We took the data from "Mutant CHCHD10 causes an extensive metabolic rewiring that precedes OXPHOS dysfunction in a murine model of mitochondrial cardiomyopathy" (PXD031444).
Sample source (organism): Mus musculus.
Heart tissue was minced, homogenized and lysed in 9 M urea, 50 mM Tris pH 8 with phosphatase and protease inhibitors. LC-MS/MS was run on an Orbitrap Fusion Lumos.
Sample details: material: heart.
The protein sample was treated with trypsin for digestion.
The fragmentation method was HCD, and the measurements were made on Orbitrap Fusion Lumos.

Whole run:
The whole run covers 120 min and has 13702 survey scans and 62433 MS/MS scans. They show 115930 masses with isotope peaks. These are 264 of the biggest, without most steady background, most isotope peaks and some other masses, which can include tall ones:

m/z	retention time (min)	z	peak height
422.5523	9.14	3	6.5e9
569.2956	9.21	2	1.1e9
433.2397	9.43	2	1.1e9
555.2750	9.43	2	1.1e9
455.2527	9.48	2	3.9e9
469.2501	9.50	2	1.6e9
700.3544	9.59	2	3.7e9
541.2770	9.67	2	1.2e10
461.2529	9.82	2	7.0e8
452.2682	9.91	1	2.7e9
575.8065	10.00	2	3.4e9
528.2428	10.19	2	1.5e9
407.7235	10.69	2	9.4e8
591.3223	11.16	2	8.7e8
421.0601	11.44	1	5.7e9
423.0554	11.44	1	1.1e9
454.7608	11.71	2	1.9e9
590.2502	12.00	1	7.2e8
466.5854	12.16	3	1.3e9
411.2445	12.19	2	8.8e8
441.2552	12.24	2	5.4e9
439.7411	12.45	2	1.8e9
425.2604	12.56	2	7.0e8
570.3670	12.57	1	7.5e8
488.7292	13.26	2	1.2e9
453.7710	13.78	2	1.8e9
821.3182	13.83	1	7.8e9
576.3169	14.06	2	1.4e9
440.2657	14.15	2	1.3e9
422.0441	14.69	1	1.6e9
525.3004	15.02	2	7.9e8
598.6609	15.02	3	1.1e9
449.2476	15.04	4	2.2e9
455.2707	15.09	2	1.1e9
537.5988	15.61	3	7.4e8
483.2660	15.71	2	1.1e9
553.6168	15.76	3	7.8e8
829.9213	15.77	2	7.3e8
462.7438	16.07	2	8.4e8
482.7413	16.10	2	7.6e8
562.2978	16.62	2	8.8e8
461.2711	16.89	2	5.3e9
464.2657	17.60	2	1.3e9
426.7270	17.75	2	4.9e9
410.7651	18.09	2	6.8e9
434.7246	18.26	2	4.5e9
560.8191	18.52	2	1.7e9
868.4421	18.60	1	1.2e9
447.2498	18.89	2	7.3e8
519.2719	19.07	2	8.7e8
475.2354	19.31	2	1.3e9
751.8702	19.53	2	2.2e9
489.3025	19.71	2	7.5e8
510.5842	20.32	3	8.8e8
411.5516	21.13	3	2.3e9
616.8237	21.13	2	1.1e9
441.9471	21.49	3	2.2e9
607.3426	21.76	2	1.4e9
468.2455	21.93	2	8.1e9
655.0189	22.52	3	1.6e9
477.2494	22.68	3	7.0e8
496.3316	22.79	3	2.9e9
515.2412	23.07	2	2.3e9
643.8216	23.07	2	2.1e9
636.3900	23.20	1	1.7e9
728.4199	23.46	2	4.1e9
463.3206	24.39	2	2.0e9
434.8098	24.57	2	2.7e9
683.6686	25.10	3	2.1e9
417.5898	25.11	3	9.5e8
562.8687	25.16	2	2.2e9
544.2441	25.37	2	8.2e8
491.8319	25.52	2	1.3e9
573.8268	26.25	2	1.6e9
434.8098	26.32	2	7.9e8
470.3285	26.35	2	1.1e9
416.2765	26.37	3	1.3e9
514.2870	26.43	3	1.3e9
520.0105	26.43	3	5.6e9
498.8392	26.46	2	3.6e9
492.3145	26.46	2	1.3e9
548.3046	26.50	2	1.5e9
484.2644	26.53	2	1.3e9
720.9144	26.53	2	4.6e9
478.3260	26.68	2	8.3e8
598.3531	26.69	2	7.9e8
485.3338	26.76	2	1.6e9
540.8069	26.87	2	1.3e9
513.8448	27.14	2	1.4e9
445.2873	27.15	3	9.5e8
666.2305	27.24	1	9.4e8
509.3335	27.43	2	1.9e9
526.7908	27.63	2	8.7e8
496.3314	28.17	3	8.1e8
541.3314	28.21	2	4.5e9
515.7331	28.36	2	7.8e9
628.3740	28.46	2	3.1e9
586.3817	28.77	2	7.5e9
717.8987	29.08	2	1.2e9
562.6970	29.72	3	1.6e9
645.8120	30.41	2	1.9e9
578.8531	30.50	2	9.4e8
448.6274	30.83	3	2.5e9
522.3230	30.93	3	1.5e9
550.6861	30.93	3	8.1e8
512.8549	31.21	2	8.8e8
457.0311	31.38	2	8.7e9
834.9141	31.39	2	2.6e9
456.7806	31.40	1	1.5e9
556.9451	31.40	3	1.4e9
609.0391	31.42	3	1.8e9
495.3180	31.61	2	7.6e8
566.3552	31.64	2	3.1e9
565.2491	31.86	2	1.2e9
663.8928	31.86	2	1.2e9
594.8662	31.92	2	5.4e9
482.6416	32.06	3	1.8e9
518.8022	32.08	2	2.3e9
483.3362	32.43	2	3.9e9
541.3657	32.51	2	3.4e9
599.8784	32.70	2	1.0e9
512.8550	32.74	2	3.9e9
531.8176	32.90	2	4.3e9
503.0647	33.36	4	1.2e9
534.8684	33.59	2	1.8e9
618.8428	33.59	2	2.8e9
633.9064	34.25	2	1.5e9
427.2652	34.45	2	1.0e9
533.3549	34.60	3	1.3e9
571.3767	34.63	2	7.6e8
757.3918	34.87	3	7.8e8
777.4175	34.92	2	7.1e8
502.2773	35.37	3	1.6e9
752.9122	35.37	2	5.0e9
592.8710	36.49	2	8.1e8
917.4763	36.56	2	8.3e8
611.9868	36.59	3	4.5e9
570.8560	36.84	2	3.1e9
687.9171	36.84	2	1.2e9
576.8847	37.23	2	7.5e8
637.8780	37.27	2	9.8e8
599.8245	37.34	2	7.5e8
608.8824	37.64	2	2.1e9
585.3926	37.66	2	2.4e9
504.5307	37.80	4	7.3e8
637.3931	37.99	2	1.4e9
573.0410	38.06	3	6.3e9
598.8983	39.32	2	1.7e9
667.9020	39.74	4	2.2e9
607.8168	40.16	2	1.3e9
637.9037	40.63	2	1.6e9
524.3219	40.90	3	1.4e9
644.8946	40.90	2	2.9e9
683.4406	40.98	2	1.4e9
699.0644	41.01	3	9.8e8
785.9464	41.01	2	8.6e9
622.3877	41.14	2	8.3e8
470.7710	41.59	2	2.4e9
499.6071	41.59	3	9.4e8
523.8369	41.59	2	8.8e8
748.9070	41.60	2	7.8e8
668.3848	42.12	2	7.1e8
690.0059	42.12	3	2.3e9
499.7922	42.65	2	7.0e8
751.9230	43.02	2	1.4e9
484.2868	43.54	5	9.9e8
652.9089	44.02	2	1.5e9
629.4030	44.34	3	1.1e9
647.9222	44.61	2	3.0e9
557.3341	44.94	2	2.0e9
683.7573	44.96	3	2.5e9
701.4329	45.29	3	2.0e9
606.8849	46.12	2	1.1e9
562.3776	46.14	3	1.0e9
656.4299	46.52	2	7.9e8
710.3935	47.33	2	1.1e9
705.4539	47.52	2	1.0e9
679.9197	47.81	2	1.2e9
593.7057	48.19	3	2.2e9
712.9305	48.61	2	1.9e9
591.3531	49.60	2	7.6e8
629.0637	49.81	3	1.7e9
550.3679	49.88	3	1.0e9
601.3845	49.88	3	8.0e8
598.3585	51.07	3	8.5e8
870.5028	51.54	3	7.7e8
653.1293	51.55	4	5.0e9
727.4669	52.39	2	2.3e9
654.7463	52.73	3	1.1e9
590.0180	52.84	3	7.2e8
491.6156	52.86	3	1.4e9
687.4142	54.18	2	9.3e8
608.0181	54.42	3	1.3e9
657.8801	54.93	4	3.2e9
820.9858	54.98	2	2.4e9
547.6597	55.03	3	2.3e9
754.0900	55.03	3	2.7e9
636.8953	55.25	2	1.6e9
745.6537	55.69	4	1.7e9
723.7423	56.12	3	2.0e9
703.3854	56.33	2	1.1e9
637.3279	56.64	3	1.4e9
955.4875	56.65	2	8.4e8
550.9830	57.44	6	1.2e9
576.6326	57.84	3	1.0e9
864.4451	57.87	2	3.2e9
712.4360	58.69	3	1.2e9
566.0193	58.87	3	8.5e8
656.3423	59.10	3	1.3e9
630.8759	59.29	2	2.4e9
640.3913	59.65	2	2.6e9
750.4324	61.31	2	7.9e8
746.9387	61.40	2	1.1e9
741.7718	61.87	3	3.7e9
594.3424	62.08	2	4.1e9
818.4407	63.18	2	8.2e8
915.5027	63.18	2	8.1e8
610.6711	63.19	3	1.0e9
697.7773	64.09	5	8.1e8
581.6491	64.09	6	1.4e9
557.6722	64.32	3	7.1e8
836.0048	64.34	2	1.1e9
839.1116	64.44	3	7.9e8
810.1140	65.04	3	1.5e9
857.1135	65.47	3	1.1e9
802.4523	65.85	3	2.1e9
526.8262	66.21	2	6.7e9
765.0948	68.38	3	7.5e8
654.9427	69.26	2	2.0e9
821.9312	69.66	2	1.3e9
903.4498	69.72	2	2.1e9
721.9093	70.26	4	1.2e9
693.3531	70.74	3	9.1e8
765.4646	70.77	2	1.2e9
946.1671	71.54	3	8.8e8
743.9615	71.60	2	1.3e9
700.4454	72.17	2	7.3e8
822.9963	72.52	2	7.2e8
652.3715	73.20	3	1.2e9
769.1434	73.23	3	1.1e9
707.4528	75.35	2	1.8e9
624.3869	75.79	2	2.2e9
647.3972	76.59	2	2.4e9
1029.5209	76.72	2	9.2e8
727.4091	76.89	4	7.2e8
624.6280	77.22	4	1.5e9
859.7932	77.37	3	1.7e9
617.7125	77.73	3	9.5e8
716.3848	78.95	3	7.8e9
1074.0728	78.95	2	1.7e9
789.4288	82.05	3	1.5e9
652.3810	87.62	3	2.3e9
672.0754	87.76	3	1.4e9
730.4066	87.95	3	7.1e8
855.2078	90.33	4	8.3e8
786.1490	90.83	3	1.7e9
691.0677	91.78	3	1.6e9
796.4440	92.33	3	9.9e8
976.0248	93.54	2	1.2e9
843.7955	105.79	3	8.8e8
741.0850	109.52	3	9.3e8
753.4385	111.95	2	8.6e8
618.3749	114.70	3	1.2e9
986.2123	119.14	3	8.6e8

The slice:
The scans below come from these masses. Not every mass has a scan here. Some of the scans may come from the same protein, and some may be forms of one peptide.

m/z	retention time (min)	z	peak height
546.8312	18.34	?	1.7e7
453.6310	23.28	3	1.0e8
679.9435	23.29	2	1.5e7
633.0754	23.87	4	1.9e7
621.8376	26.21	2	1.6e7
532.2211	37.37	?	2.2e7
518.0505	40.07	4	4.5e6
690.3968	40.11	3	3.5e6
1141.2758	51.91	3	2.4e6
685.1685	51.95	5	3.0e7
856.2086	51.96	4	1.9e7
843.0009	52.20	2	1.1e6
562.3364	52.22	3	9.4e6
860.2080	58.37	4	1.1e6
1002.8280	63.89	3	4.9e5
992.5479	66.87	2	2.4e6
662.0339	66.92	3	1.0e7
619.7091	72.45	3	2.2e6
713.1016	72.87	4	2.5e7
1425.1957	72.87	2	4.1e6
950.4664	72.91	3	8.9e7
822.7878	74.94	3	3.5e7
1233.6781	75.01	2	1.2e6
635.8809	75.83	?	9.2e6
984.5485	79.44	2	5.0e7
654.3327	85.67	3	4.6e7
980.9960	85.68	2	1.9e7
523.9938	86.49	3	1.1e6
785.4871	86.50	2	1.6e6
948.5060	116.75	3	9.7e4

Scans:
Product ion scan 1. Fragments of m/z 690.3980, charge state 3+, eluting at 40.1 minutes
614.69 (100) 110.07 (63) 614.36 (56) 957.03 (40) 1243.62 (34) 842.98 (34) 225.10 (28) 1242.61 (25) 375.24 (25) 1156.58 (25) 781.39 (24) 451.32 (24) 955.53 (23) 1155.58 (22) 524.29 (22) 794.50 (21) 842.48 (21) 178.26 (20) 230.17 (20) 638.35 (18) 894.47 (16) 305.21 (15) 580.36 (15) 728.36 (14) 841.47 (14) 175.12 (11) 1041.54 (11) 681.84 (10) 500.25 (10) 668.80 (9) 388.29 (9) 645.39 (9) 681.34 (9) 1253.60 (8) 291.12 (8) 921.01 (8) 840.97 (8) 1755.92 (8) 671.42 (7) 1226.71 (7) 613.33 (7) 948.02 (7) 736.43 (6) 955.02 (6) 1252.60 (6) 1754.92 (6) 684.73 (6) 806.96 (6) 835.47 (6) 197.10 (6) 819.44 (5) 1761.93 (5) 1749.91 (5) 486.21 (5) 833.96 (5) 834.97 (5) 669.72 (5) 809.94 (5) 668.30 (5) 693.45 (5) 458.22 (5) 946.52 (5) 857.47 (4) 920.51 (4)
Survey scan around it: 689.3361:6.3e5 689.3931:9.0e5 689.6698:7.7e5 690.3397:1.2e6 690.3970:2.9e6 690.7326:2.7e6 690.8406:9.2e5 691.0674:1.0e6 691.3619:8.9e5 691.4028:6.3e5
Fragment annotation: y1 at 451.32 | y2 at 580.36 | y3 at 693.45 | y4 at 794.50 | y6^2 at 671.42 | y10^3 at 614.36 | b5 at 613.33 | b6 at 728.36 | b8^2 at 638.35 | b11^2 at 809.94 | p-NH3^3 at 684.73 | whole tag at 305.21 | y10^3+i at 614.69
Suggested sequence: LDLRDDK[+304.2071]DTIEK[+304.2071] (85%)

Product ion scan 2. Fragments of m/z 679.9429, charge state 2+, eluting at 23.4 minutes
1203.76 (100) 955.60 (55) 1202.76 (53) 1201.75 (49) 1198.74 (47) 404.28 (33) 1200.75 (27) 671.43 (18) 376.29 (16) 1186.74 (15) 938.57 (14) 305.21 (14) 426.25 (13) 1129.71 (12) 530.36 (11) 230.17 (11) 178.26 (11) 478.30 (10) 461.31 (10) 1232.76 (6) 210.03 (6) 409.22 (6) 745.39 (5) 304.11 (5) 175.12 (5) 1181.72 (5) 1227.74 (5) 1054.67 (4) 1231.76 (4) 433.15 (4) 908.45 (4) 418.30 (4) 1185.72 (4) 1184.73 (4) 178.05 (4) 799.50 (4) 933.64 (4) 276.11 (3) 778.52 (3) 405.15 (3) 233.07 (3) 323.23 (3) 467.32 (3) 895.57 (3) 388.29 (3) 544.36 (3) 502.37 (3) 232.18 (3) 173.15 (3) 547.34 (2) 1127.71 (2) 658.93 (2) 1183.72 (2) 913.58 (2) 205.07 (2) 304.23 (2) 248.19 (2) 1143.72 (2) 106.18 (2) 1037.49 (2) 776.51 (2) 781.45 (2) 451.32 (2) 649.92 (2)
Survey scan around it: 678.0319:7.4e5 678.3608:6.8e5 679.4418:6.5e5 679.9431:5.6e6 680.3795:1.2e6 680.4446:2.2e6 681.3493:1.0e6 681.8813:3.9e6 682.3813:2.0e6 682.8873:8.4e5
Fragment annotation: y1 at 175.12 | y4 at 426.25 | y6 at 955.60 | y6^2 at 478.30 | b1 at 404.28 | b3 at 933.64 | b5^2 at 544.36 | y4-NH3 at 409.22 | y6-NH3 at 938.57 | a1 at 376.29 | p-NH3^2 at 671.43 | whole tag at 305.21
Suggested sequence: [+304.2071]-VPK[+304.2071]PGPR (70%)

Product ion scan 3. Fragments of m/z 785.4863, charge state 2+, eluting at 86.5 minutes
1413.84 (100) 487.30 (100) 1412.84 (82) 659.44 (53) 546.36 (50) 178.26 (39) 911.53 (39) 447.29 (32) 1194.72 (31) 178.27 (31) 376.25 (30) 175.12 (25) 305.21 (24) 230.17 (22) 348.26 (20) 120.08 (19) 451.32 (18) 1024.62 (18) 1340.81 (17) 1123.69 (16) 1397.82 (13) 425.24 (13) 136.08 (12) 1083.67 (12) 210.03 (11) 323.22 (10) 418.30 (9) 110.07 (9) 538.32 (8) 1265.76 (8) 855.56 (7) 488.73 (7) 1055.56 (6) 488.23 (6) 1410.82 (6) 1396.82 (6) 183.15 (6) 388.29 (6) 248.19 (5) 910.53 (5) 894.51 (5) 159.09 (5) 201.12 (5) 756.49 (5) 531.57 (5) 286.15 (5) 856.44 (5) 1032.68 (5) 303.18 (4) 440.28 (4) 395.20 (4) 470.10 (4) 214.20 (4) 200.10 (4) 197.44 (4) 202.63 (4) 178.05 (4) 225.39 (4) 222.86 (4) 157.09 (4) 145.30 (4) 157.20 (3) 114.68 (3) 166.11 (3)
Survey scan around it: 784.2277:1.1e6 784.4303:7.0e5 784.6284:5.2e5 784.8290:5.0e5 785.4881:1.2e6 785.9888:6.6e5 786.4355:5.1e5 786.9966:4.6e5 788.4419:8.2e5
Fragment annotation: y1 at 175.12 | y2 at 303.18 | y4 at 487.30 | y8 at 911.53 | y9 at 1024.62 | y10 at 1123.69 | y11 at 1194.72 | b1 at 376.25 | b2 at 447.29 | b3 at 546.36 | b4 at 659.44 | b5 at 756.49 | b6 at 855.56 | b8 at 1083.67 | y2-NH3 at 286.15 | y8-NH3 at 894.51 | a1 at 348.26 | AQ internal at 200.10 | PVLD internal at 425.24 | PVLDL internal at 538.32 | whole tag at 305.21
Suggested sequence: [+304.2071]-AAVLPVLDLAQR (99%)

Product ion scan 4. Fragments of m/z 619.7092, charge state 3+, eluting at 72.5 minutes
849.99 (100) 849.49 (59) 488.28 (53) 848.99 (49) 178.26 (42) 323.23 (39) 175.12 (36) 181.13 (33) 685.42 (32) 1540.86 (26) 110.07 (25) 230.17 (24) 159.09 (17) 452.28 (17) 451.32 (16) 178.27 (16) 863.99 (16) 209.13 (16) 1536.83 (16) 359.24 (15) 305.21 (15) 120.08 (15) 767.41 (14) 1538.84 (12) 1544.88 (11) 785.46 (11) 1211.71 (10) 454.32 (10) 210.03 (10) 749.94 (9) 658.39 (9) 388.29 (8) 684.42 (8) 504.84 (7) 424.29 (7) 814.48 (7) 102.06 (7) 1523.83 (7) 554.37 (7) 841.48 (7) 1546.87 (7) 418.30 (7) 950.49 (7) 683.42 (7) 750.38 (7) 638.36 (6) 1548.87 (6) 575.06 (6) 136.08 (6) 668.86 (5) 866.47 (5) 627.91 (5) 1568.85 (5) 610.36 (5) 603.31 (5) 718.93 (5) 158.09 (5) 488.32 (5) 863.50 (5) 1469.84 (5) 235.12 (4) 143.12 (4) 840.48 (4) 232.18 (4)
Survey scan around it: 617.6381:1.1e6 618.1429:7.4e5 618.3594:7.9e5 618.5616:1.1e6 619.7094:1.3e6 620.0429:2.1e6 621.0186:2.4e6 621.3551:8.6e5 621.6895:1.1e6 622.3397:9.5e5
Fragment annotation: y1 at 175.12 | y3 at 359.24 | y4 at 488.28 | y5 at 603.31 | y6 at 750.38 | y8 at 950.49 | b3^2 at 454.32 | b4^2 at 504.84 | b5^2 at 554.37 | b6^2 at 627.91 | b7^2 at 685.42 | b8^2 at 749.94 | b9^2 at 785.46 | y1-NH3 at 158.09 | immonium E at 102.06 | immonium F at 120.08 | whole tag at 305.21
Suggested sequence: [+304.2071]-GLK[+304.2071]TVFDEAIR (98%)

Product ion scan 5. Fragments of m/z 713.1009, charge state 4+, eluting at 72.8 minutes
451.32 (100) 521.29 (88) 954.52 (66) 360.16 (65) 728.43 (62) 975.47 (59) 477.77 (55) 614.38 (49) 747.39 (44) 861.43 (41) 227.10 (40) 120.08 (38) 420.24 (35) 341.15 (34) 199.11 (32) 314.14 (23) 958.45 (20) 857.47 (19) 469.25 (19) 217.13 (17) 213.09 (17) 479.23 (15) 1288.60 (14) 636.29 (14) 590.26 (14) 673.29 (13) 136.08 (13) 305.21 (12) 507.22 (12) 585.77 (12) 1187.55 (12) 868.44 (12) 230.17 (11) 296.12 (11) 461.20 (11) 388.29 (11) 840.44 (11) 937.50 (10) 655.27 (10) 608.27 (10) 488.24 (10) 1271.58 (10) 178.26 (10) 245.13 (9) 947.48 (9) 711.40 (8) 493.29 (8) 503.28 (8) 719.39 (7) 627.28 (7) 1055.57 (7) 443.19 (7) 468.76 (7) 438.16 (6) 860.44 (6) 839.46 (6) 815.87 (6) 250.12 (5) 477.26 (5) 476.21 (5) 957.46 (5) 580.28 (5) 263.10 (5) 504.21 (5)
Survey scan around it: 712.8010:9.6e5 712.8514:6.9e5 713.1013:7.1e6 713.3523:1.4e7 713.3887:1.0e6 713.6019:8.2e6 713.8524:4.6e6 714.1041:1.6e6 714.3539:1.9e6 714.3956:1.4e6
Fragment annotation: y1 at 451.32 | y2 at 614.38 | y3 at 728.43 | y4 at 857.47 | y5 at 954.52 | y5^2 at 477.77 | y6 at 1055.57 | b1 at 420.24 | b2 at 521.29 | b4 at 747.39 | b5 at 861.43 | b6 at 975.47 | b8 at 1187.55 | b9 at 1288.60 | y3-NH3 at 711.40 | y4-H2O at 839.46 | y4-NH3 at 840.44 | y5-NH3 at 937.50 | y5-H2O^2 at 468.76 | y5-NH3^2 at 469.25 | b2-H2O at 503.28 | b6-H2O at 957.46 | b6-NH3 at 958.45 | b9-NH3 at 1271.58 | a2 at 493.29 | a4 at 719.39 | a6 at 947.48 | TP internal at 199.11 | PD internal at 213.09 | PF-CO internal at 217.13 | PE internal at 227.10 | PF internal at 245.13 | FD internal at 263.10 | PDT-H2O internal at 296.12 | PDT internal at 314.14 | PEN internal at 341.15 | PFD internal at 360.16 | DTPF internal at 461.20 | PENY internal at 504.21 | PFDF internal at 507.22 | PFDFT internal at 608.27 | PDTPFD internal at 673.29 | immonium F at 120.08 | immonium Y at 136.08 | whole tag at 305.21
Suggested sequence: [+304.2071]-DTPENNPDTPFDFTPENYK[+304.2071] (99%)

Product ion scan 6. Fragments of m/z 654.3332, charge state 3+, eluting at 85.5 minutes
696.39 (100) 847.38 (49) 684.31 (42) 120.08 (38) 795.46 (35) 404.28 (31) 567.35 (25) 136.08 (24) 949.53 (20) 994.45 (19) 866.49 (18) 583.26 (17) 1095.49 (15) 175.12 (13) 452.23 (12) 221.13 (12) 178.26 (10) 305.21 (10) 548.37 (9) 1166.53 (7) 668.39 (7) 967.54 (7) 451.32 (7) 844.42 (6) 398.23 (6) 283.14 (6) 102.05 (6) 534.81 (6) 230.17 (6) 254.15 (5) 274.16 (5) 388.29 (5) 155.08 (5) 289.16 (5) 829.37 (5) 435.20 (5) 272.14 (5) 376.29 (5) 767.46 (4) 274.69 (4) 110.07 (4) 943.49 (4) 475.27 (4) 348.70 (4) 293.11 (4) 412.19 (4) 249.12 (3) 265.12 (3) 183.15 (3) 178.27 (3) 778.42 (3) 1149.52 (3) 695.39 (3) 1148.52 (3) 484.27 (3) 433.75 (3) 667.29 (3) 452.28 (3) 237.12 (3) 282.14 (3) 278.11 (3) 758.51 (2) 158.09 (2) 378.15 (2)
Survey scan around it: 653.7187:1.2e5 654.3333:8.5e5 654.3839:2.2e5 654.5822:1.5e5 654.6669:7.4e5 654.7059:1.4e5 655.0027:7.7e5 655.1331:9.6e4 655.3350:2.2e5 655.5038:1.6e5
Fragment annotation: y1 at 175.12 | y2 at 289.16 | y3 at 452.23 | y4 at 583.26 | y5 at 684.31 | y6 at 847.38 | y7 at 994.45 | y8 at 1095.49 | y9 at 1166.53 | b1 at 404.28 | b2 at 567.35 | b3 at 696.39 | b4 at 795.46 | b5 at 866.49 | b6 at 967.54 | y1-NH3 at 158.09 | y2-NH3 at 272.14 | y3-NH3 at 435.20 | y5-NH3 at 667.29 | y6-H2O at 829.37 | y9-H2O at 1148.52 | b6-H2O at 949.53 | a1 at 376.29 | a3 at 668.39 | a4 at 767.46 | TF-CO internal at 221.13 | YT-CO internal at 237.12 | TF internal at 249.12 | YT internal at 265.12 | YN internal at 278.11 | YE internal at 293.11 | TFY internal at 412.19 | immonium E at 102.05 | immonium F at 120.08 | immonium Y at 136.08 | whole tag at 305.21 | y9-H2O+i at 1149.52
Suggested sequence: [+304.2071]-VYEVATFYTMYNR (99%)

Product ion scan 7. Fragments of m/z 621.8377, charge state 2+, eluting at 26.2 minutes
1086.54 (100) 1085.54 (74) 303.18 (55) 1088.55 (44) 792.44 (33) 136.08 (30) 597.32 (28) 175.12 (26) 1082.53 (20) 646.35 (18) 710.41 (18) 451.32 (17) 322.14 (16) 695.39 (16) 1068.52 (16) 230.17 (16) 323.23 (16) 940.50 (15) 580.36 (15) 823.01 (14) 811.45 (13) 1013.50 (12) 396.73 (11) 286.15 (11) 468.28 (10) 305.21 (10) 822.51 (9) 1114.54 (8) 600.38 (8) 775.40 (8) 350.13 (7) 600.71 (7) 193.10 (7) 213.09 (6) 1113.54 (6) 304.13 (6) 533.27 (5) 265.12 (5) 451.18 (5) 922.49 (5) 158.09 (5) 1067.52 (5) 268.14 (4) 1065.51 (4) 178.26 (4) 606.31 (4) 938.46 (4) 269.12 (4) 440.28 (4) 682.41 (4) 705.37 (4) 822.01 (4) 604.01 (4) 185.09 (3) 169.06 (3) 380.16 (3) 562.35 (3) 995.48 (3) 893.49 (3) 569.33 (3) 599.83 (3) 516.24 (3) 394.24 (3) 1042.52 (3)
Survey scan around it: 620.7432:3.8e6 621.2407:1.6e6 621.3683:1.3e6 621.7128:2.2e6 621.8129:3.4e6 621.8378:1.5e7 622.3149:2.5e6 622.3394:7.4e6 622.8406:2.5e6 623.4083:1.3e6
Fragment annotation: y1 at 175.12 | y2 at 303.18 | y4 at 533.27 | y5 at 646.35 | y6 at 775.40 | b1 at 468.28 | b2 at 597.32 | b3 at 710.41 | b4 at 811.45 | b5 at 940.50 | y1-NH3 at 158.09 | y2-NH3 at 286.15 | y4-NH3 at 516.24 | b5-H2O at 922.49 | a1 at 440.28 | a2 at 569.33 | a3 at 682.41 | immonium Y at 136.08 | whole tag at 305.21
Suggested sequence: [+304.2071]-YEITEQR (99%)

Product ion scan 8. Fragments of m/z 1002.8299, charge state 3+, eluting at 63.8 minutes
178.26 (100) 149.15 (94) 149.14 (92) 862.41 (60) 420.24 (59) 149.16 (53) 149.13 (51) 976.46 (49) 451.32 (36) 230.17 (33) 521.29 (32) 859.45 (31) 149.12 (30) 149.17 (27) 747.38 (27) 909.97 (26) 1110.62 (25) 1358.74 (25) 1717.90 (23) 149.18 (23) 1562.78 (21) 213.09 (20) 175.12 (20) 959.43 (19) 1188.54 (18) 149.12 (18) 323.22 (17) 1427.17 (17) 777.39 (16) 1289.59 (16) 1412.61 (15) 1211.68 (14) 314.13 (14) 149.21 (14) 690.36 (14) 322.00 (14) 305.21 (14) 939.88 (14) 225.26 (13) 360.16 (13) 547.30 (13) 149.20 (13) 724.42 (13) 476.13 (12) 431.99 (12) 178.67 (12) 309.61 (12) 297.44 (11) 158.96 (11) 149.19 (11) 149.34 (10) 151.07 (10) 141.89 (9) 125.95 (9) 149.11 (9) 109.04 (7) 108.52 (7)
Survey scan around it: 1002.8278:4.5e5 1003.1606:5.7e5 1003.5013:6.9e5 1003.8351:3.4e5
Against scan 5, the neutral mass is about 157.09 Da heavier. Shared peaks include scan 5's b1, b2 and b4.
Fragment annotation: y1 at 175.12 | y6 at 1110.62 | y7 at 1211.68 | y8 at 1358.74 | y11 at 1717.90 | y11^2 at 859.45 | y12^2 at 909.97 | b1 at 420.24 | b2 at 521.29 | b4 at 747.38 | b5 at 862.41 | b6 at 976.46 | b8 at 1188.54 | b9 at 1289.59 | y6-NH3^2 at 547.30 | b6-NH3 at 959.43 | PDT internal at 314.13 | PFD internal at 360.16 | whole tag at 305.21
Suggested sequence: [+304.2071]-DTPEN[+0.9840]NPDTPFDFTPENYK[+304.2071]R (98%)

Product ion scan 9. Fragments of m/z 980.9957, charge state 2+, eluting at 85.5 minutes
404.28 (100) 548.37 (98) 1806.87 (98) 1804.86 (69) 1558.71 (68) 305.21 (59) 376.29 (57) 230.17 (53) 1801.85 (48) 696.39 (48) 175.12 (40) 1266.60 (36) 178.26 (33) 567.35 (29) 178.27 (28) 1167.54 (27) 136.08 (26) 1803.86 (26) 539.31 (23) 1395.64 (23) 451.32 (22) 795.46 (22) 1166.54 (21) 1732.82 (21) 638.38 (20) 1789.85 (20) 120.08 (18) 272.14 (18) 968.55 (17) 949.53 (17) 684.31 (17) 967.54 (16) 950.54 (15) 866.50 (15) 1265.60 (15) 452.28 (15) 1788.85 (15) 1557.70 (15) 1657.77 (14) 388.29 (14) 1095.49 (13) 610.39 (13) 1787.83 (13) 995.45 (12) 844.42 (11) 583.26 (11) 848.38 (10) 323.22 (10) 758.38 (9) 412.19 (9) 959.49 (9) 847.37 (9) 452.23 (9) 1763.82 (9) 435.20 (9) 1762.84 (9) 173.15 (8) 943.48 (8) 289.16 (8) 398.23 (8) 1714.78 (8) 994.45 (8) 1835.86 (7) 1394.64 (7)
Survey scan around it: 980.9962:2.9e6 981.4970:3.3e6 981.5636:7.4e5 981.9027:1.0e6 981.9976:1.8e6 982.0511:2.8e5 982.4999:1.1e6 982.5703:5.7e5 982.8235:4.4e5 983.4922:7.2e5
Same neutral mass as scan 6, at another charge and at about the same time. Recurring here: scan 6's y2, y3, y4, y5, y6, y7, y8 and y9.
Fragment annotation: y1 at 175.12 | y2 at 289.16 | y3 at 452.23 | y4 at 583.26 | y5 at 684.31 | y6 at 847.37 | y7 at 994.45 | y8 at 1095.49 | y9 at 1166.54 | y10 at 1265.60 | y11 at 1394.64 | y12 at 1557.70 | b1 at 404.28 | b2 at 567.35 | b3 at 696.39 | b4 at 795.46 | b5 at 866.50 | b6 at 967.54 | y2-NH3 at 272.14 | y3-NH3 at 435.20 | b6-H2O at 949.53 | a1 at 376.29 | TFY internal at 412.19 | immonium F at 120.08 | immonium Y at 136.08 | whole tag at 305.21 | y6+i at 848.38 | b6+i at 968.55 | y9+i at 1167.54
Suggested sequence: [+304.2071]-VYEVATFYTMYNR (99%)

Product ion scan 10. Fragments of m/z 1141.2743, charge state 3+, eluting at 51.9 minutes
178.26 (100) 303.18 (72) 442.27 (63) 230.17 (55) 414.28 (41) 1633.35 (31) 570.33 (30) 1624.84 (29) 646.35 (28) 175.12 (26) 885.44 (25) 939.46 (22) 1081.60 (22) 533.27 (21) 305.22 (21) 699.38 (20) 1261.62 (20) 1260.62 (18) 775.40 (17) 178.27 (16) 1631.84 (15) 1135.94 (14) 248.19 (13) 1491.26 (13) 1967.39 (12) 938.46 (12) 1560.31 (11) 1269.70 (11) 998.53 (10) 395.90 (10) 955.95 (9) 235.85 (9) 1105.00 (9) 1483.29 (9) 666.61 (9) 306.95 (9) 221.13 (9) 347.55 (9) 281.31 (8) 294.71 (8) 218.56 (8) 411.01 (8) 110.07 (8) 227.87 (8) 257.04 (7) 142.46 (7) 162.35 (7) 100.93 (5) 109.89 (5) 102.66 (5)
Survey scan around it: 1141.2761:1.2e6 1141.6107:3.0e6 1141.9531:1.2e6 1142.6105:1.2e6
Relative to scan 7, this peptide measures about 2179.14 Da heavier. The peaks in common include scan 7's y1, y2, y4, y5 and y6.
Fragment annotation: y1 at 175.12 | y2 at 303.18 | y4 at 533.27 | y5 at 646.35 | y6 at 775.40 | y7 at 938.46 | y12^2 at 1081.60 | b1 at 442.27 | b2 at 570.33 | b3 at 699.38 | b5 at 885.44 | b6 at 998.53 | b8 at 1260.62 | b18^2 at 1560.31 | a1 at 414.28 | immonium H at 110.07 | whole tag at 305.22 | b8+i at 1261.62
Suggested sequence: [+304.2071]-HQEGEIFDTEK[+304.2071]EK[+304.2071]YEITEQR (99%)

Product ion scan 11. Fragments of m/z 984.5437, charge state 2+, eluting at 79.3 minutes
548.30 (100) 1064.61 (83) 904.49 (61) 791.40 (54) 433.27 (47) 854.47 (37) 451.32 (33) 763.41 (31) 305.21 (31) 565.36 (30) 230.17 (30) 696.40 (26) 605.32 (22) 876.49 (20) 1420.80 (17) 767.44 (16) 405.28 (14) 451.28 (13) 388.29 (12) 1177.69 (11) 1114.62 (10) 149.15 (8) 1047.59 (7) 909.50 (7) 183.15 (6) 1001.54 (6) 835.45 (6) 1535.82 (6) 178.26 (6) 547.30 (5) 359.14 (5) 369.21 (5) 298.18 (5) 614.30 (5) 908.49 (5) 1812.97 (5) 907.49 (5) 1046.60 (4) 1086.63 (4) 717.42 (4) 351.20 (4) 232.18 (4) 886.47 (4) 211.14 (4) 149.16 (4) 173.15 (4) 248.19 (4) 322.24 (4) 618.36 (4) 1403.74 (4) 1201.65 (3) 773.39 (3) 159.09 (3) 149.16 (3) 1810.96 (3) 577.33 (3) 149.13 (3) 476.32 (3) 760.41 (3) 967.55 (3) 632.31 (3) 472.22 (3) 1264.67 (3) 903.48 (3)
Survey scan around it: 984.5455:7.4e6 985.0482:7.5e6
Fragment annotation: y1 at 451.32 | y2 at 565.36 | y3 at 696.40 | y4 at 767.44 | y5 at 854.47 | y6 at 967.55 | y7 at 1064.61 | y8 at 1177.69 | y10 at 1420.80 | y11 at 1535.82 | b1 at 433.27 | b2 at 548.30 | b3 at 605.32 | b4 at 791.40 | b5 at 904.49 | b6 at 1001.54 | b7 at 1114.62 | b8 at 1201.65 | b10 at 1403.74 | y7-H2O at 1046.60 | y7-NH3 at 1047.59 | b4-H2O at 773.39 | b5-H2O at 886.47 | a1 at 405.28 | a3 at 577.33 | a4 at 763.41 | a5 at 876.49 | a7 at 1086.63 | LP-CO internal at 183.15 | LP internal at 211.14 | PIS internal at 298.18 | N[+0.9840]GW internal at 359.14 | PISA internal at 369.21 | N[+0.9840]GWL internal at 472.22 | PISAMN internal at 614.30 | immonium W at 159.09 | whole tag at 305.21
Suggested sequence: [+304.2071]-QN[+0.9840]GWLPISAMNK[+304.2071] (90%)

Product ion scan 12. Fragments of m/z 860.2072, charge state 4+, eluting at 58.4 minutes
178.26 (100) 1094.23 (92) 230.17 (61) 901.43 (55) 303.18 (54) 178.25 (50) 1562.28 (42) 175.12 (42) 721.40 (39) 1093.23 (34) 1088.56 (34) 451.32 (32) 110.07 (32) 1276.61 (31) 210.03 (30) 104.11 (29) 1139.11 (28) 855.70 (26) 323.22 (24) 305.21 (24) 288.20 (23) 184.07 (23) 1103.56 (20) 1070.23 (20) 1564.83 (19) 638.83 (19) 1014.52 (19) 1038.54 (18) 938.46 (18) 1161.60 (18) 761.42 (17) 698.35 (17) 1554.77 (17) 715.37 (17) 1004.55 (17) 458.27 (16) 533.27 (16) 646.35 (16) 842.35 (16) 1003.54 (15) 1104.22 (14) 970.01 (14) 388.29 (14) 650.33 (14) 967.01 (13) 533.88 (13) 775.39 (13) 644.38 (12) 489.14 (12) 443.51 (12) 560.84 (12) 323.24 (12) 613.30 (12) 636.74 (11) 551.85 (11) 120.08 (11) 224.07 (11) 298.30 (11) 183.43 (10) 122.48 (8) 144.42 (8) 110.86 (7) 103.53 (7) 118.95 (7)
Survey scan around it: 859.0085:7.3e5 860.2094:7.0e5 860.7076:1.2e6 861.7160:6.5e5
Relative to scan 10, the neutral mass is about 16.00 Da heavier. Recurring here: scan 10's y1, y2, y4, y5, y6 and y7. Shifted by that mass: that scan's b1 to 458.27, b3 to 715.37, b5 to 901.43, b6 to 1014.52, b8 to 1276.61.
Fragment annotation: y1 at 175.12 | y2 at 303.18 | y4 at 533.27 | y5 at 646.35 | y6 at 775.39 | y7 at 938.46 | y12^3 at 721.40 | y13^2 at 1139.11 | b1 at 458.27 | b3 at 715.37 | b5 at 901.43 | b6 at 1014.52 | b7 at 1161.60 | b8 at 1276.61 | b11^2 at 970.01 | b19^3 at 1088.56 | b3-NH3 at 698.35 | p-H2O^4 at 855.70 | immonium H at 110.07 | immonium F at 120.08 | whole tag at 305.21
Suggested sequence: [+304.2071]-H[+15.9949]QEGEIFDTEK[+304.2071]EK[+304.2071]YEITEQR (90%)

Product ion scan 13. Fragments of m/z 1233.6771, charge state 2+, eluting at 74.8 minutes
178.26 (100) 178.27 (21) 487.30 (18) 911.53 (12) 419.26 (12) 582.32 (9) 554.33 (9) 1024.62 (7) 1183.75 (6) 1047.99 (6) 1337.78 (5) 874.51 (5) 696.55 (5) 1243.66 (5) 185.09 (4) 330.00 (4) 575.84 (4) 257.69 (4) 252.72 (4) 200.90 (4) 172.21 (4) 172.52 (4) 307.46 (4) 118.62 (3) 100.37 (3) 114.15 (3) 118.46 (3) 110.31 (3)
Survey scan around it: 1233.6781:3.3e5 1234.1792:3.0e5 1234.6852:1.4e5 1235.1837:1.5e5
Relative to scan 3, this peptide measures about 896.38 Da heavier. The peaks in common include that scan's y4, y8 and y9.
Fragment annotation: y4 at 487.30 | y8 at 911.53 | y9 at 1024.62 | b1 at 419.26 | b2 at 582.32 | a2 at 554.33
Suggested sequence: [+304.2071]-NYPEGHQAAAVLPVLDLAQR (90%)

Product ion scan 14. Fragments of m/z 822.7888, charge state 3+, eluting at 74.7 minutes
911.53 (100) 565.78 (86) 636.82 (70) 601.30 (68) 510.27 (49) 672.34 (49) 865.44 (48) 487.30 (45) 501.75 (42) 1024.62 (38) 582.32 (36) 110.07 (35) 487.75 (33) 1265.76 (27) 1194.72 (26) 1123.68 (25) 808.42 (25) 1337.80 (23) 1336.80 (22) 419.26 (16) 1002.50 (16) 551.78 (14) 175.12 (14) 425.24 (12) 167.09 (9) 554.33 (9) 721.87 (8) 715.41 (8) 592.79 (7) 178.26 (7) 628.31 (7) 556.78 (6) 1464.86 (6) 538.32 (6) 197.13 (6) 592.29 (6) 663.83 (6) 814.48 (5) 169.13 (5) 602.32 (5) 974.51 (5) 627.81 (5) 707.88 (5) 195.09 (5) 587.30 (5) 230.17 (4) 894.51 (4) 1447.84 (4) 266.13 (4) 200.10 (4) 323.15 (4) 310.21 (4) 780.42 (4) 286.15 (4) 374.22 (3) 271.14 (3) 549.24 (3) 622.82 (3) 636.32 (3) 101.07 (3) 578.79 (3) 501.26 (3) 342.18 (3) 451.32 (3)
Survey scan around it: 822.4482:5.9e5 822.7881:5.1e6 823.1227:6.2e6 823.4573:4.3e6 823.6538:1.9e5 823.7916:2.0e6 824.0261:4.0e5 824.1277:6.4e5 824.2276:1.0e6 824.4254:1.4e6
Same neutral mass as scan 13, at another charge and at about the same time. Recurring here: scan 13's b1, b2, y4, y8 and y9.
Fragment annotation: y1 at 175.12 | y3 at 374.22 | y4 at 487.30 | y5 at 602.32 | y6 at 715.41 | y7 at 814.48 | y8 at 911.53 | y9 at 1024.62 | y10 at 1123.68 | y11 at 1194.72 | y12 at 1265.76 | y13 at 1336.80 | y14 at 1464.86 | b1 at 419.26 | b2 at 582.32 | b4 at 808.42 | b5 at 865.44 | b6 at 1002.50 | b6^2 at 501.75 | b7^2 at 565.78 | b8^2 at 601.30 | b9^2 at 636.82 | b10^2 at 672.34 | b11^2 at 721.87 | y2-NH3 at 286.15 | y8-NH3 at 894.51 | y14-NH3 at 1447.84 | b7-H2O^2 at 556.78 | b8-H2O^2 at 592.29 | b8-NH3^2 at 592.79 | b9-H2O^2 at 627.81 | b9-NH3^2 at 628.31 | b10-NH3^2 at 663.83 | a2 at 554.33 | a4 at 780.42 | GH-CO internal at 167.09 | PV-CO internal at 169.13 | GH internal at 195.09 | PV internal at 197.13 | QA internal at 200.10 | HQ internal at 266.13 | QAA internal at 271.14 | VLP internal at 310.21 | GHQ internal at 323.15 | QAAA internal at 342.18 | PVLD internal at 425.24 | PVLDL internal at 538.32 | PEGHQ internal at 549.24 | immonium Q at 101.07 | immonium H at 110.07 | y13+i at 1337.80
Suggested sequence: [+304.2071]-NYPEGHQAAAVLPVLDLAQR (99%)

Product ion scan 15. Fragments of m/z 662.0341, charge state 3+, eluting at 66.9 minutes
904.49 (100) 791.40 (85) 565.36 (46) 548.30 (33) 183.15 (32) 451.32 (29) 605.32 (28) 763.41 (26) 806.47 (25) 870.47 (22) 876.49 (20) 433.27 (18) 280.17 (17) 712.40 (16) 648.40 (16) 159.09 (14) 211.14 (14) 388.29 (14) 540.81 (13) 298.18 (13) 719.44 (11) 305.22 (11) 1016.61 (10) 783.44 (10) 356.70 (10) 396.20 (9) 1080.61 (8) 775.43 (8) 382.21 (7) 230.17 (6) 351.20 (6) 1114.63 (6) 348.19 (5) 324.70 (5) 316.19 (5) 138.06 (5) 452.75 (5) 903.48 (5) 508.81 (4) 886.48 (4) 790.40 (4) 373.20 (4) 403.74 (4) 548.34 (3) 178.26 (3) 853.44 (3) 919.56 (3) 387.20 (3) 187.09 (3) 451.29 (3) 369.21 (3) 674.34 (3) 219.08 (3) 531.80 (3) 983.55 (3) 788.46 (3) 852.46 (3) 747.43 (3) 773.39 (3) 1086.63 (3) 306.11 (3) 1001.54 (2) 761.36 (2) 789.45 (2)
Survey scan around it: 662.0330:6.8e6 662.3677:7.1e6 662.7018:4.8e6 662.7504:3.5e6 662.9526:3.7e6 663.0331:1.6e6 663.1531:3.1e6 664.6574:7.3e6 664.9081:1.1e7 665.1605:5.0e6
Compared with scan 11, the neutral mass is about 16.01 Da heavier. Recurring here: that scan's b2, b3, b4, b5, b6, b7, y1 and y2. Moved by the same mass: that scan's y3 to 712.40, y4 to 783.44, y5 to 870.47, y6 to 983.55, y7 to 1080.61.
Fragment annotation: y1 at 451.32 | y2 at 565.36 | y3 at 712.40 | y3^2 at 356.70 | y4 at 783.44 | y5 at 870.47 | y6 at 983.55 | y7 at 1080.61 | y7^2 at 540.81 | b1 at 433.27 | b2 at 548.30 | b3 at 605.32 | b4 at 791.40 | b5 at 904.49 | b6 at 1001.54 | b7 at 1114.63 | y2-NH3 at 548.34 | y3-CH4SO at 648.40 | y3-CH4SO^2 at 324.70 | y3-NH3^2 at 348.19 | y4-CH4SO at 719.44 | y5-CH4SO at 806.47 | y5-H2O at 852.46 | y5-NH3 at 853.44 | y6-CH4SO at 919.56 | y7-CH4SO at 1016.61 | y7-CH4SO^2 at 508.81 | y7-H2O^2 at 531.80 | b4-H2O at 773.39 | b5-H2O at 886.48 | a4 at 763.41 | a5 at 876.49 | a7 at 1086.63 | LP-CO internal at 183.15 | LP internal at 211.14 | AM[+15.9949] internal at 219.08 | PIS-H2O internal at 280.17 | PIS internal at 298.18 | SAM[+15.9949] internal at 306.11 | PISA internal at 369.21 | immonium W at 159.09 | whole tag at 305.22
Suggested sequence: [+304.2071]-QN[+0.9840]GWLPISAM[+15.9949]NK[+304.2071] (99%)

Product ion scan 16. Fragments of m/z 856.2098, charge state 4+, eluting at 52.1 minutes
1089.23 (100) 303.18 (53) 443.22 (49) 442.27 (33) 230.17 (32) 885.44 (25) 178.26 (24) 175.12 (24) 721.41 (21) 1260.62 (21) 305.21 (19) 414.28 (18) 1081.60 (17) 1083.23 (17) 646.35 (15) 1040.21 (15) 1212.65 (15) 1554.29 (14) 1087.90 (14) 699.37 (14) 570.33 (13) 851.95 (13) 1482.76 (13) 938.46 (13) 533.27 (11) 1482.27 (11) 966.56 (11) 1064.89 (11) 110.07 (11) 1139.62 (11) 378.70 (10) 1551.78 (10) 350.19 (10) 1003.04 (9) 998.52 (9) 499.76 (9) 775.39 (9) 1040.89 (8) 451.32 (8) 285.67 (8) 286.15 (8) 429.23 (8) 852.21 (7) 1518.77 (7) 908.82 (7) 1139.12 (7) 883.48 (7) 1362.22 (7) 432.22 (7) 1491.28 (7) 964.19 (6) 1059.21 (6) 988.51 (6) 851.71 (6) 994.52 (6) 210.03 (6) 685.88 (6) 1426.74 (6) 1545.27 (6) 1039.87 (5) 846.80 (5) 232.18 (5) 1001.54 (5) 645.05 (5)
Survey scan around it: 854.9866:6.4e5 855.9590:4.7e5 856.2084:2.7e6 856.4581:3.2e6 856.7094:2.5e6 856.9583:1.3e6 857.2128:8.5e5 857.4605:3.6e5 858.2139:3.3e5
Same neutral mass as scan 10, at another charge and at about the same time. Shared peaks include scan 10's b8, y1, y2, y4, y5, y6, y7 and y12^2.
Fragment annotation: y1 at 175.12 | y2 at 303.18 | y3 at 432.22 | y4 at 533.27 | y5 at 646.35 | y6 at 775.39 | y7 at 938.46 | y8^2 at 685.88 | y10^2 at 966.56 | y12^2 at 1081.60 | y12^3 at 721.41 | y13^2 at 1139.12 | y14^2 at 1212.65 | y17^2 at 1362.22 | y18^2 at 1426.74 | b1 at 442.27 | b2 at 570.33 | b2^2 at 285.67 | b3 at 699.37 | b3^2 at 350.19 | b4^2 at 378.70 | b5 at 885.44 | b5^2 at 443.22 | b6 at 998.52 | b6^2 at 499.76 | b8 at 1260.62 | b19^3 at 1083.23 | y2-NH3 at 286.15 | y19-NH3^2 at 1482.27 | a1 at 414.28 | p-H2O^4 at 851.71 | p-NH3^4 at 851.95 | immonium H at 110.07 | whole tag at 305.21 | p-NH3^4+i at 852.21 | y13^2+i at 1139.62
Suggested sequence: [+304.2071]-HQEGEIFDTEK[+304.2071]EK[+304.2071]YEITEQR (99%)

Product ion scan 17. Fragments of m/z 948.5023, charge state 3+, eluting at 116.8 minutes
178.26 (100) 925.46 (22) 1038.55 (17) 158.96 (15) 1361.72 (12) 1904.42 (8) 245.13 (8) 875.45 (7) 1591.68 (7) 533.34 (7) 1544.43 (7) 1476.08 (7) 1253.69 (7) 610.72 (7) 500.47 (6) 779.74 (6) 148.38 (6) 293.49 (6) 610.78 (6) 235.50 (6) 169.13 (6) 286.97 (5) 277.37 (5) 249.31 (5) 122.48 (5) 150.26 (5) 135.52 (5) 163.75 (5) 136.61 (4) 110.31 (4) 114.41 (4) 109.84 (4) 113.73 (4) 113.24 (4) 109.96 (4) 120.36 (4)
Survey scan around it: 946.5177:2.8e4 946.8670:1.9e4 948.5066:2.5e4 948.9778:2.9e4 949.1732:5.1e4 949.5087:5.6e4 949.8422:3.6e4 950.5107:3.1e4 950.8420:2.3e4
Fragment annotation: -
Suggested sequence: no peptide assigned

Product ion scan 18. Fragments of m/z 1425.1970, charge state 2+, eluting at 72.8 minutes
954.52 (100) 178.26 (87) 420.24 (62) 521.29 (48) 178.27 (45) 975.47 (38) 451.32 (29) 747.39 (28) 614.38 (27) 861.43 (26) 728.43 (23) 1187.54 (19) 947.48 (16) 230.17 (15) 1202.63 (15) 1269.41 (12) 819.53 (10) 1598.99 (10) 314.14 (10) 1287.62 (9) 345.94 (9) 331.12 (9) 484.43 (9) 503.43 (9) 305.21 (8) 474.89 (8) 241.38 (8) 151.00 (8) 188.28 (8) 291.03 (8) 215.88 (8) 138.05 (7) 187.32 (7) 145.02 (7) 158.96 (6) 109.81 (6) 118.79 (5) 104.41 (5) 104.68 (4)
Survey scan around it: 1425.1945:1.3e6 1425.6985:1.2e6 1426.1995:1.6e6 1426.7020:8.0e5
Same neutral mass as scan 5, in a different charge state and at about the same time. Shared peaks include scan 5's b4, b5, b6, b8, y1, y2, y3 and y5.
Fragment annotation: y1 at 451.32 | y2 at 614.38 | y3 at 728.43 | y5 at 954.52 | y7 at 1202.63 | b1 at 420.24 | b2 at 521.29 | b4 at 747.39 | b5 at 861.43 | b6 at 975.47 | b8 at 1187.54 | a6 at 947.48 | whole tag at 305.21
Suggested sequence: [+304.2071]-DTPENNPDTPFDFTPENYK[+304.2071] (99%)

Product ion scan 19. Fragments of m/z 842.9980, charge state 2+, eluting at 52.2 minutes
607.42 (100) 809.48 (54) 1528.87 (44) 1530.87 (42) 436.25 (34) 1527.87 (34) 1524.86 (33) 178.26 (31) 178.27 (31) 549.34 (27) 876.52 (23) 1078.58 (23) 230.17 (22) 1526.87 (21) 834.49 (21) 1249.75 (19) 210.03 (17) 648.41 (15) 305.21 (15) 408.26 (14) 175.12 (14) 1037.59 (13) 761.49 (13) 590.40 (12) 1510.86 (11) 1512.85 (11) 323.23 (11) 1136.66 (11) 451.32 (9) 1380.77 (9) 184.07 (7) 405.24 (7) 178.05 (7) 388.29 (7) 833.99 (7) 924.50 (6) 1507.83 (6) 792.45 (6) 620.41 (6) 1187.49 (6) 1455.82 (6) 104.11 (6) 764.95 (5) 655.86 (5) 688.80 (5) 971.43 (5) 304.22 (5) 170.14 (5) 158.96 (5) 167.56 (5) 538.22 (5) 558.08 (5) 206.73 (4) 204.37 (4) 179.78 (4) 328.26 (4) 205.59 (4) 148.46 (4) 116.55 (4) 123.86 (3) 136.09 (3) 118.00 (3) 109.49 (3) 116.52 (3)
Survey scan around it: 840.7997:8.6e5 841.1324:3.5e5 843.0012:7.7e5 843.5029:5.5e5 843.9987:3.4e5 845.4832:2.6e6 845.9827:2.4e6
Fragment annotation: y1 at 175.12 | y2 at 607.42 | y4 at 809.48 | y4^2 at 405.24 | y5 at 924.50 | y6 at 1037.59 | y7 at 1136.66 | y8 at 1249.75 | b1 at 436.25 | b2 at 549.34 | b3 at 648.41 | b4 at 761.49 | b5 at 876.52 | b7 at 1078.58 | y2-NH3 at 590.40 | y4-NH3 at 792.45 | a1 at 408.26 | a3 at 620.41 | p-H2O^2 at 833.99 | p-NH3^2 at 834.49 | whole tag at 305.21
Suggested sequence: [+304.2071]-MLVLDSDK[+304.2071]R (99%)

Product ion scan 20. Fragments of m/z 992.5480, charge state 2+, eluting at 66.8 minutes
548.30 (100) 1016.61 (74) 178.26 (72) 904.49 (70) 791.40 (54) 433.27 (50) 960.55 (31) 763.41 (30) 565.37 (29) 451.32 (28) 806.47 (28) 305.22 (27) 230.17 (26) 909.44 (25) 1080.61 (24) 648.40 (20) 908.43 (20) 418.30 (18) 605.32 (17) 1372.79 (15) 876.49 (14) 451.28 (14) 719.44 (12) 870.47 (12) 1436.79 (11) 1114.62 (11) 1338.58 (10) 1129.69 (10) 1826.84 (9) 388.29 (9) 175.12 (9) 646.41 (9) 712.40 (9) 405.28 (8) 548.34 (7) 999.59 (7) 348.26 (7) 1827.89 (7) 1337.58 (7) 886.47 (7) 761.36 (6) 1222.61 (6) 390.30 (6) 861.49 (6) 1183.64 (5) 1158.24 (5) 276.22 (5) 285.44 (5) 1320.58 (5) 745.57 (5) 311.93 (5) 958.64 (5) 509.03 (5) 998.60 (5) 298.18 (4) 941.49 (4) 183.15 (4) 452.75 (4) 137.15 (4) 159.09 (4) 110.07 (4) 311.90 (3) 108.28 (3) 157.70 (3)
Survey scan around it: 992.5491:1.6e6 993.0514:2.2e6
The same neutral mass as scan 15, at another charge and at about the same time. The peaks in common include that scan's b4, b5, b7, y1, y2, y3, y5 and y7.
Fragment annotation: y1 at 451.32 | y2 at 565.37 | y3 at 712.40 | y5 at 870.47 | y7 at 1080.61 | y10 at 1436.79 | b1 at 433.27 | b2 at 548.30 | b3 at 605.32 | b4 at 791.40 | b5 at 904.49 | b7 at 1114.62 | y3-CH4SO at 648.40 | y4-CH4SO at 719.44 | y5-CH4SO at 806.47 | y7-CH4SO at 1016.61 | y8-CH4SO at 1129.69 | y10-CH4SO at 1372.79 | b5-H2O at 886.47 | b8-H2O at 1183.64 | a1 at 405.28 | a4 at 763.41 | a5 at 876.49 | p-CH4SO^2 at 960.55 | PIS internal at 298.18 | immonium W at 159.09 | whole tag at 305.22
Suggested sequence: [+304.2071]-QN[+0.9840]GWLPISAM[+15.9949]NK[+304.2071] (99%)

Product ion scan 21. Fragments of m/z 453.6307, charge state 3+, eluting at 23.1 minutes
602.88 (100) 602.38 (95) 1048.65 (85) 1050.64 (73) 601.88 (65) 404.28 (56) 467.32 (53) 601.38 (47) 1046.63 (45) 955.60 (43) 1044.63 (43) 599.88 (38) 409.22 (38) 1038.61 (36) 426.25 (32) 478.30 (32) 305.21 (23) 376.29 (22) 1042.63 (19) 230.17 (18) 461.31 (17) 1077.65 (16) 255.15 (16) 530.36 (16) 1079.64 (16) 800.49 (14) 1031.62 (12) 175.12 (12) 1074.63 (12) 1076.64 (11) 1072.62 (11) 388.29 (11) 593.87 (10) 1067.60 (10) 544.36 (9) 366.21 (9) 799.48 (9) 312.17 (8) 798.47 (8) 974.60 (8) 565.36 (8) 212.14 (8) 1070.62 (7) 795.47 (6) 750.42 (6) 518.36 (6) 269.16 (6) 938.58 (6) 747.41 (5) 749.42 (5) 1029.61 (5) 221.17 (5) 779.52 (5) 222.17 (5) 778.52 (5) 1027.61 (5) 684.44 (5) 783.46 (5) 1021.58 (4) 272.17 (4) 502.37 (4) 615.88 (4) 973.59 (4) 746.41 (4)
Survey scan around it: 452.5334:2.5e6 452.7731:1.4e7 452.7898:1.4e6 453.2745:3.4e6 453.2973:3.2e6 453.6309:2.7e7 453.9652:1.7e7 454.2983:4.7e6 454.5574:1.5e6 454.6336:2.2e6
Fragment annotation: y1 at 175.12 | y2 at 272.17 | y4 at 426.25 | y6 at 955.60 | y6^2 at 478.30 | b1 at 404.28 | b3^2 at 467.32 | b5^2 at 544.36 | y2-NH3 at 255.15 | y3-NH3 at 312.17 | y4-NH3 at 409.22 | y6-NH3 at 938.58 | a1 at 376.29 | PK[+304.2071]PG internal at 684.44 | whole tag at 305.21
Suggested sequence: [+304.2071]-VPK[+304.2071]PGPR (95%)

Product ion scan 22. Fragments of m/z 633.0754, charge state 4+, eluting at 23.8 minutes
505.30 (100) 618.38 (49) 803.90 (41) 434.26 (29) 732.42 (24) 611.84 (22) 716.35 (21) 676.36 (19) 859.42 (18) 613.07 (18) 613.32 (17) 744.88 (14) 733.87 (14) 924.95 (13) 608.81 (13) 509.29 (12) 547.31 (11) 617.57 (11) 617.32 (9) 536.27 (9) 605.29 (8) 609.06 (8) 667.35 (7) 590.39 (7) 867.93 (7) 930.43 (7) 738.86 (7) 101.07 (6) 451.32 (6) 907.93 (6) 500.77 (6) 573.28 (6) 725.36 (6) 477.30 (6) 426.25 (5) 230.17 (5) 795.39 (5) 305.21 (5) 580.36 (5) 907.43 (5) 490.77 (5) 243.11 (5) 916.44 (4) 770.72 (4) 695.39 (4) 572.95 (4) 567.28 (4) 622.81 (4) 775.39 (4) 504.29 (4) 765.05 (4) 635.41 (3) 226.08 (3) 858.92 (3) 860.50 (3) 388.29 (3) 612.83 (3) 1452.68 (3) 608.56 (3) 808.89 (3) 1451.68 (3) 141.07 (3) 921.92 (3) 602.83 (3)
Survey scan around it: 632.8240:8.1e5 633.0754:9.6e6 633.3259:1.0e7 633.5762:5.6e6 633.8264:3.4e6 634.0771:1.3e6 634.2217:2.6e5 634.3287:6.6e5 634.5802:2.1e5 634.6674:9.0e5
Fragment annotation: -
Suggested sequence: unidentified

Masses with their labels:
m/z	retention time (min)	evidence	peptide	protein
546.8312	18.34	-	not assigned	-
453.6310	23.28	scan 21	[+304.2071]-VPK[+304.2071]PGPR	Ndufv2
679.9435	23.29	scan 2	[+304.2071]-VPK[+304.2071]PGPR (uncertain)	Ndufv2, if the peptide is right
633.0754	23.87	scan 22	not assigned	-
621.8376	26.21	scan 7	[+304.2071]-YEITEQR	Rpl6
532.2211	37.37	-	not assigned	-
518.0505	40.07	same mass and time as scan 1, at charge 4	LDLRDDK[+304.2071]DTIEK[+304.2071]	Rac1 (or a close relative)
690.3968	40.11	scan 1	LDLRDDK[+304.2071]DTIEK[+304.2071]	Rac1 (or a close relative)
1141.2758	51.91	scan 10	[+304.2071]-HQEGEIFDTEK[+304.2071]EK[+304.2071]YEITEQR	Rpl6
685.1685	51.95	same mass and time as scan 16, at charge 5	[+304.2071]-HQEGEIFDTEK[+304.2071]EK[+304.2071]YEITEQR	Rpl6
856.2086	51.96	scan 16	[+304.2071]-HQEGEIFDTEK[+304.2071]EK[+304.2071]YEITEQR	Rpl6
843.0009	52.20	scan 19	[+304.2071]-MLVLDSDK[+304.2071]R	Mapk14
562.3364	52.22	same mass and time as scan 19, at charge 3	[+304.2071]-MLVLDSDK[+304.2071]R	Mapk14
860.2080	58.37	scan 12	[+304.2071]-H[+15.9949]QEGEIFDTEK[+304.2071]EK[+304.2071]YEITEQR	Rpl6
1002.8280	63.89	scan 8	[+304.2071]-DTPEN[+0.9840]NPDTPFDFTPENYK[+304.2071]R	Ndufv2
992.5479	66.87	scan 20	[+304.2071]-QN[+0.9840]GWLPISAM[+15.9949]NK[+304.2071]	Ndufv2
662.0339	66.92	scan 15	[+304.2071]-QN[+0.9840]GWLPISAM[+15.9949]NK[+304.2071]	Ndufv2
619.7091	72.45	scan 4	[+304.2071]-GLK[+304.2071]TVFDEAIR	Rac1 (or a close relative)
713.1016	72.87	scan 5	[+304.2071]-DTPENNPDTPFDFTPENYK[+304.2071]	Ndufv2
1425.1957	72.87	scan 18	[+304.2071]-DTPENNPDTPFDFTPENYK[+304.2071]	Ndufv2
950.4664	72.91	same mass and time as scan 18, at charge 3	[+304.2071]-DTPENNPDTPFDFTPENYK[+304.2071]	Ndufv2
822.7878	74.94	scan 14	[+304.2071]-NYPEGHQAAAVLPVLDLAQR	Ndufv2
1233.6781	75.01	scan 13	[+304.2071]-NYPEGHQAAAVLPVLDLAQR	Ndufv2
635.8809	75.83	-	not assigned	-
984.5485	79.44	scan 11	[+304.2071]-QN[+0.9840]GWLPISAMNK[+304.2071]	Ndufv2
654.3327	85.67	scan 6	[+304.2071]-VYEVATFYTMYNR	Ndufv2
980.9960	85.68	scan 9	[+304.2071]-VYEVATFYTMYNR	Ndufv2
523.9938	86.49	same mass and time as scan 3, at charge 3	[+304.2071]-AAVLPVLDLAQR	Ndufv2
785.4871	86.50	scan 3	[+304.2071]-AAVLPVLDLAQR	Ndufv2
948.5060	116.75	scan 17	not assigned	-

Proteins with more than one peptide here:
- Scans 1 and 4: 2 peptides of Ras-related C3 botulinum toxin substrate 1 (Rac1, P63001). These scans cover residues 117-128 and 164-174 of its 192 residues. Each could also come from a close relative.
- Scans 3, 5, 6, 8, 9, 11, 13, 14, 15, 18, 20 and 21: 7 peptides of NADH dehydrogenase [ubiquinone] flavoprotein 2, mitochondrial (Ndufv2, Q9D6J6). These scans cover residues 42-61, 68-99, 111-123 and 212-218 of its 248 residues. Scan 2 may belong here too.
- Scans 7, 10, 12 and 16: 2 peptides of Large ribosomal subunit protein eL6 (Rpl6, P47911). These scans cover residues 235-254 of its 296 residues.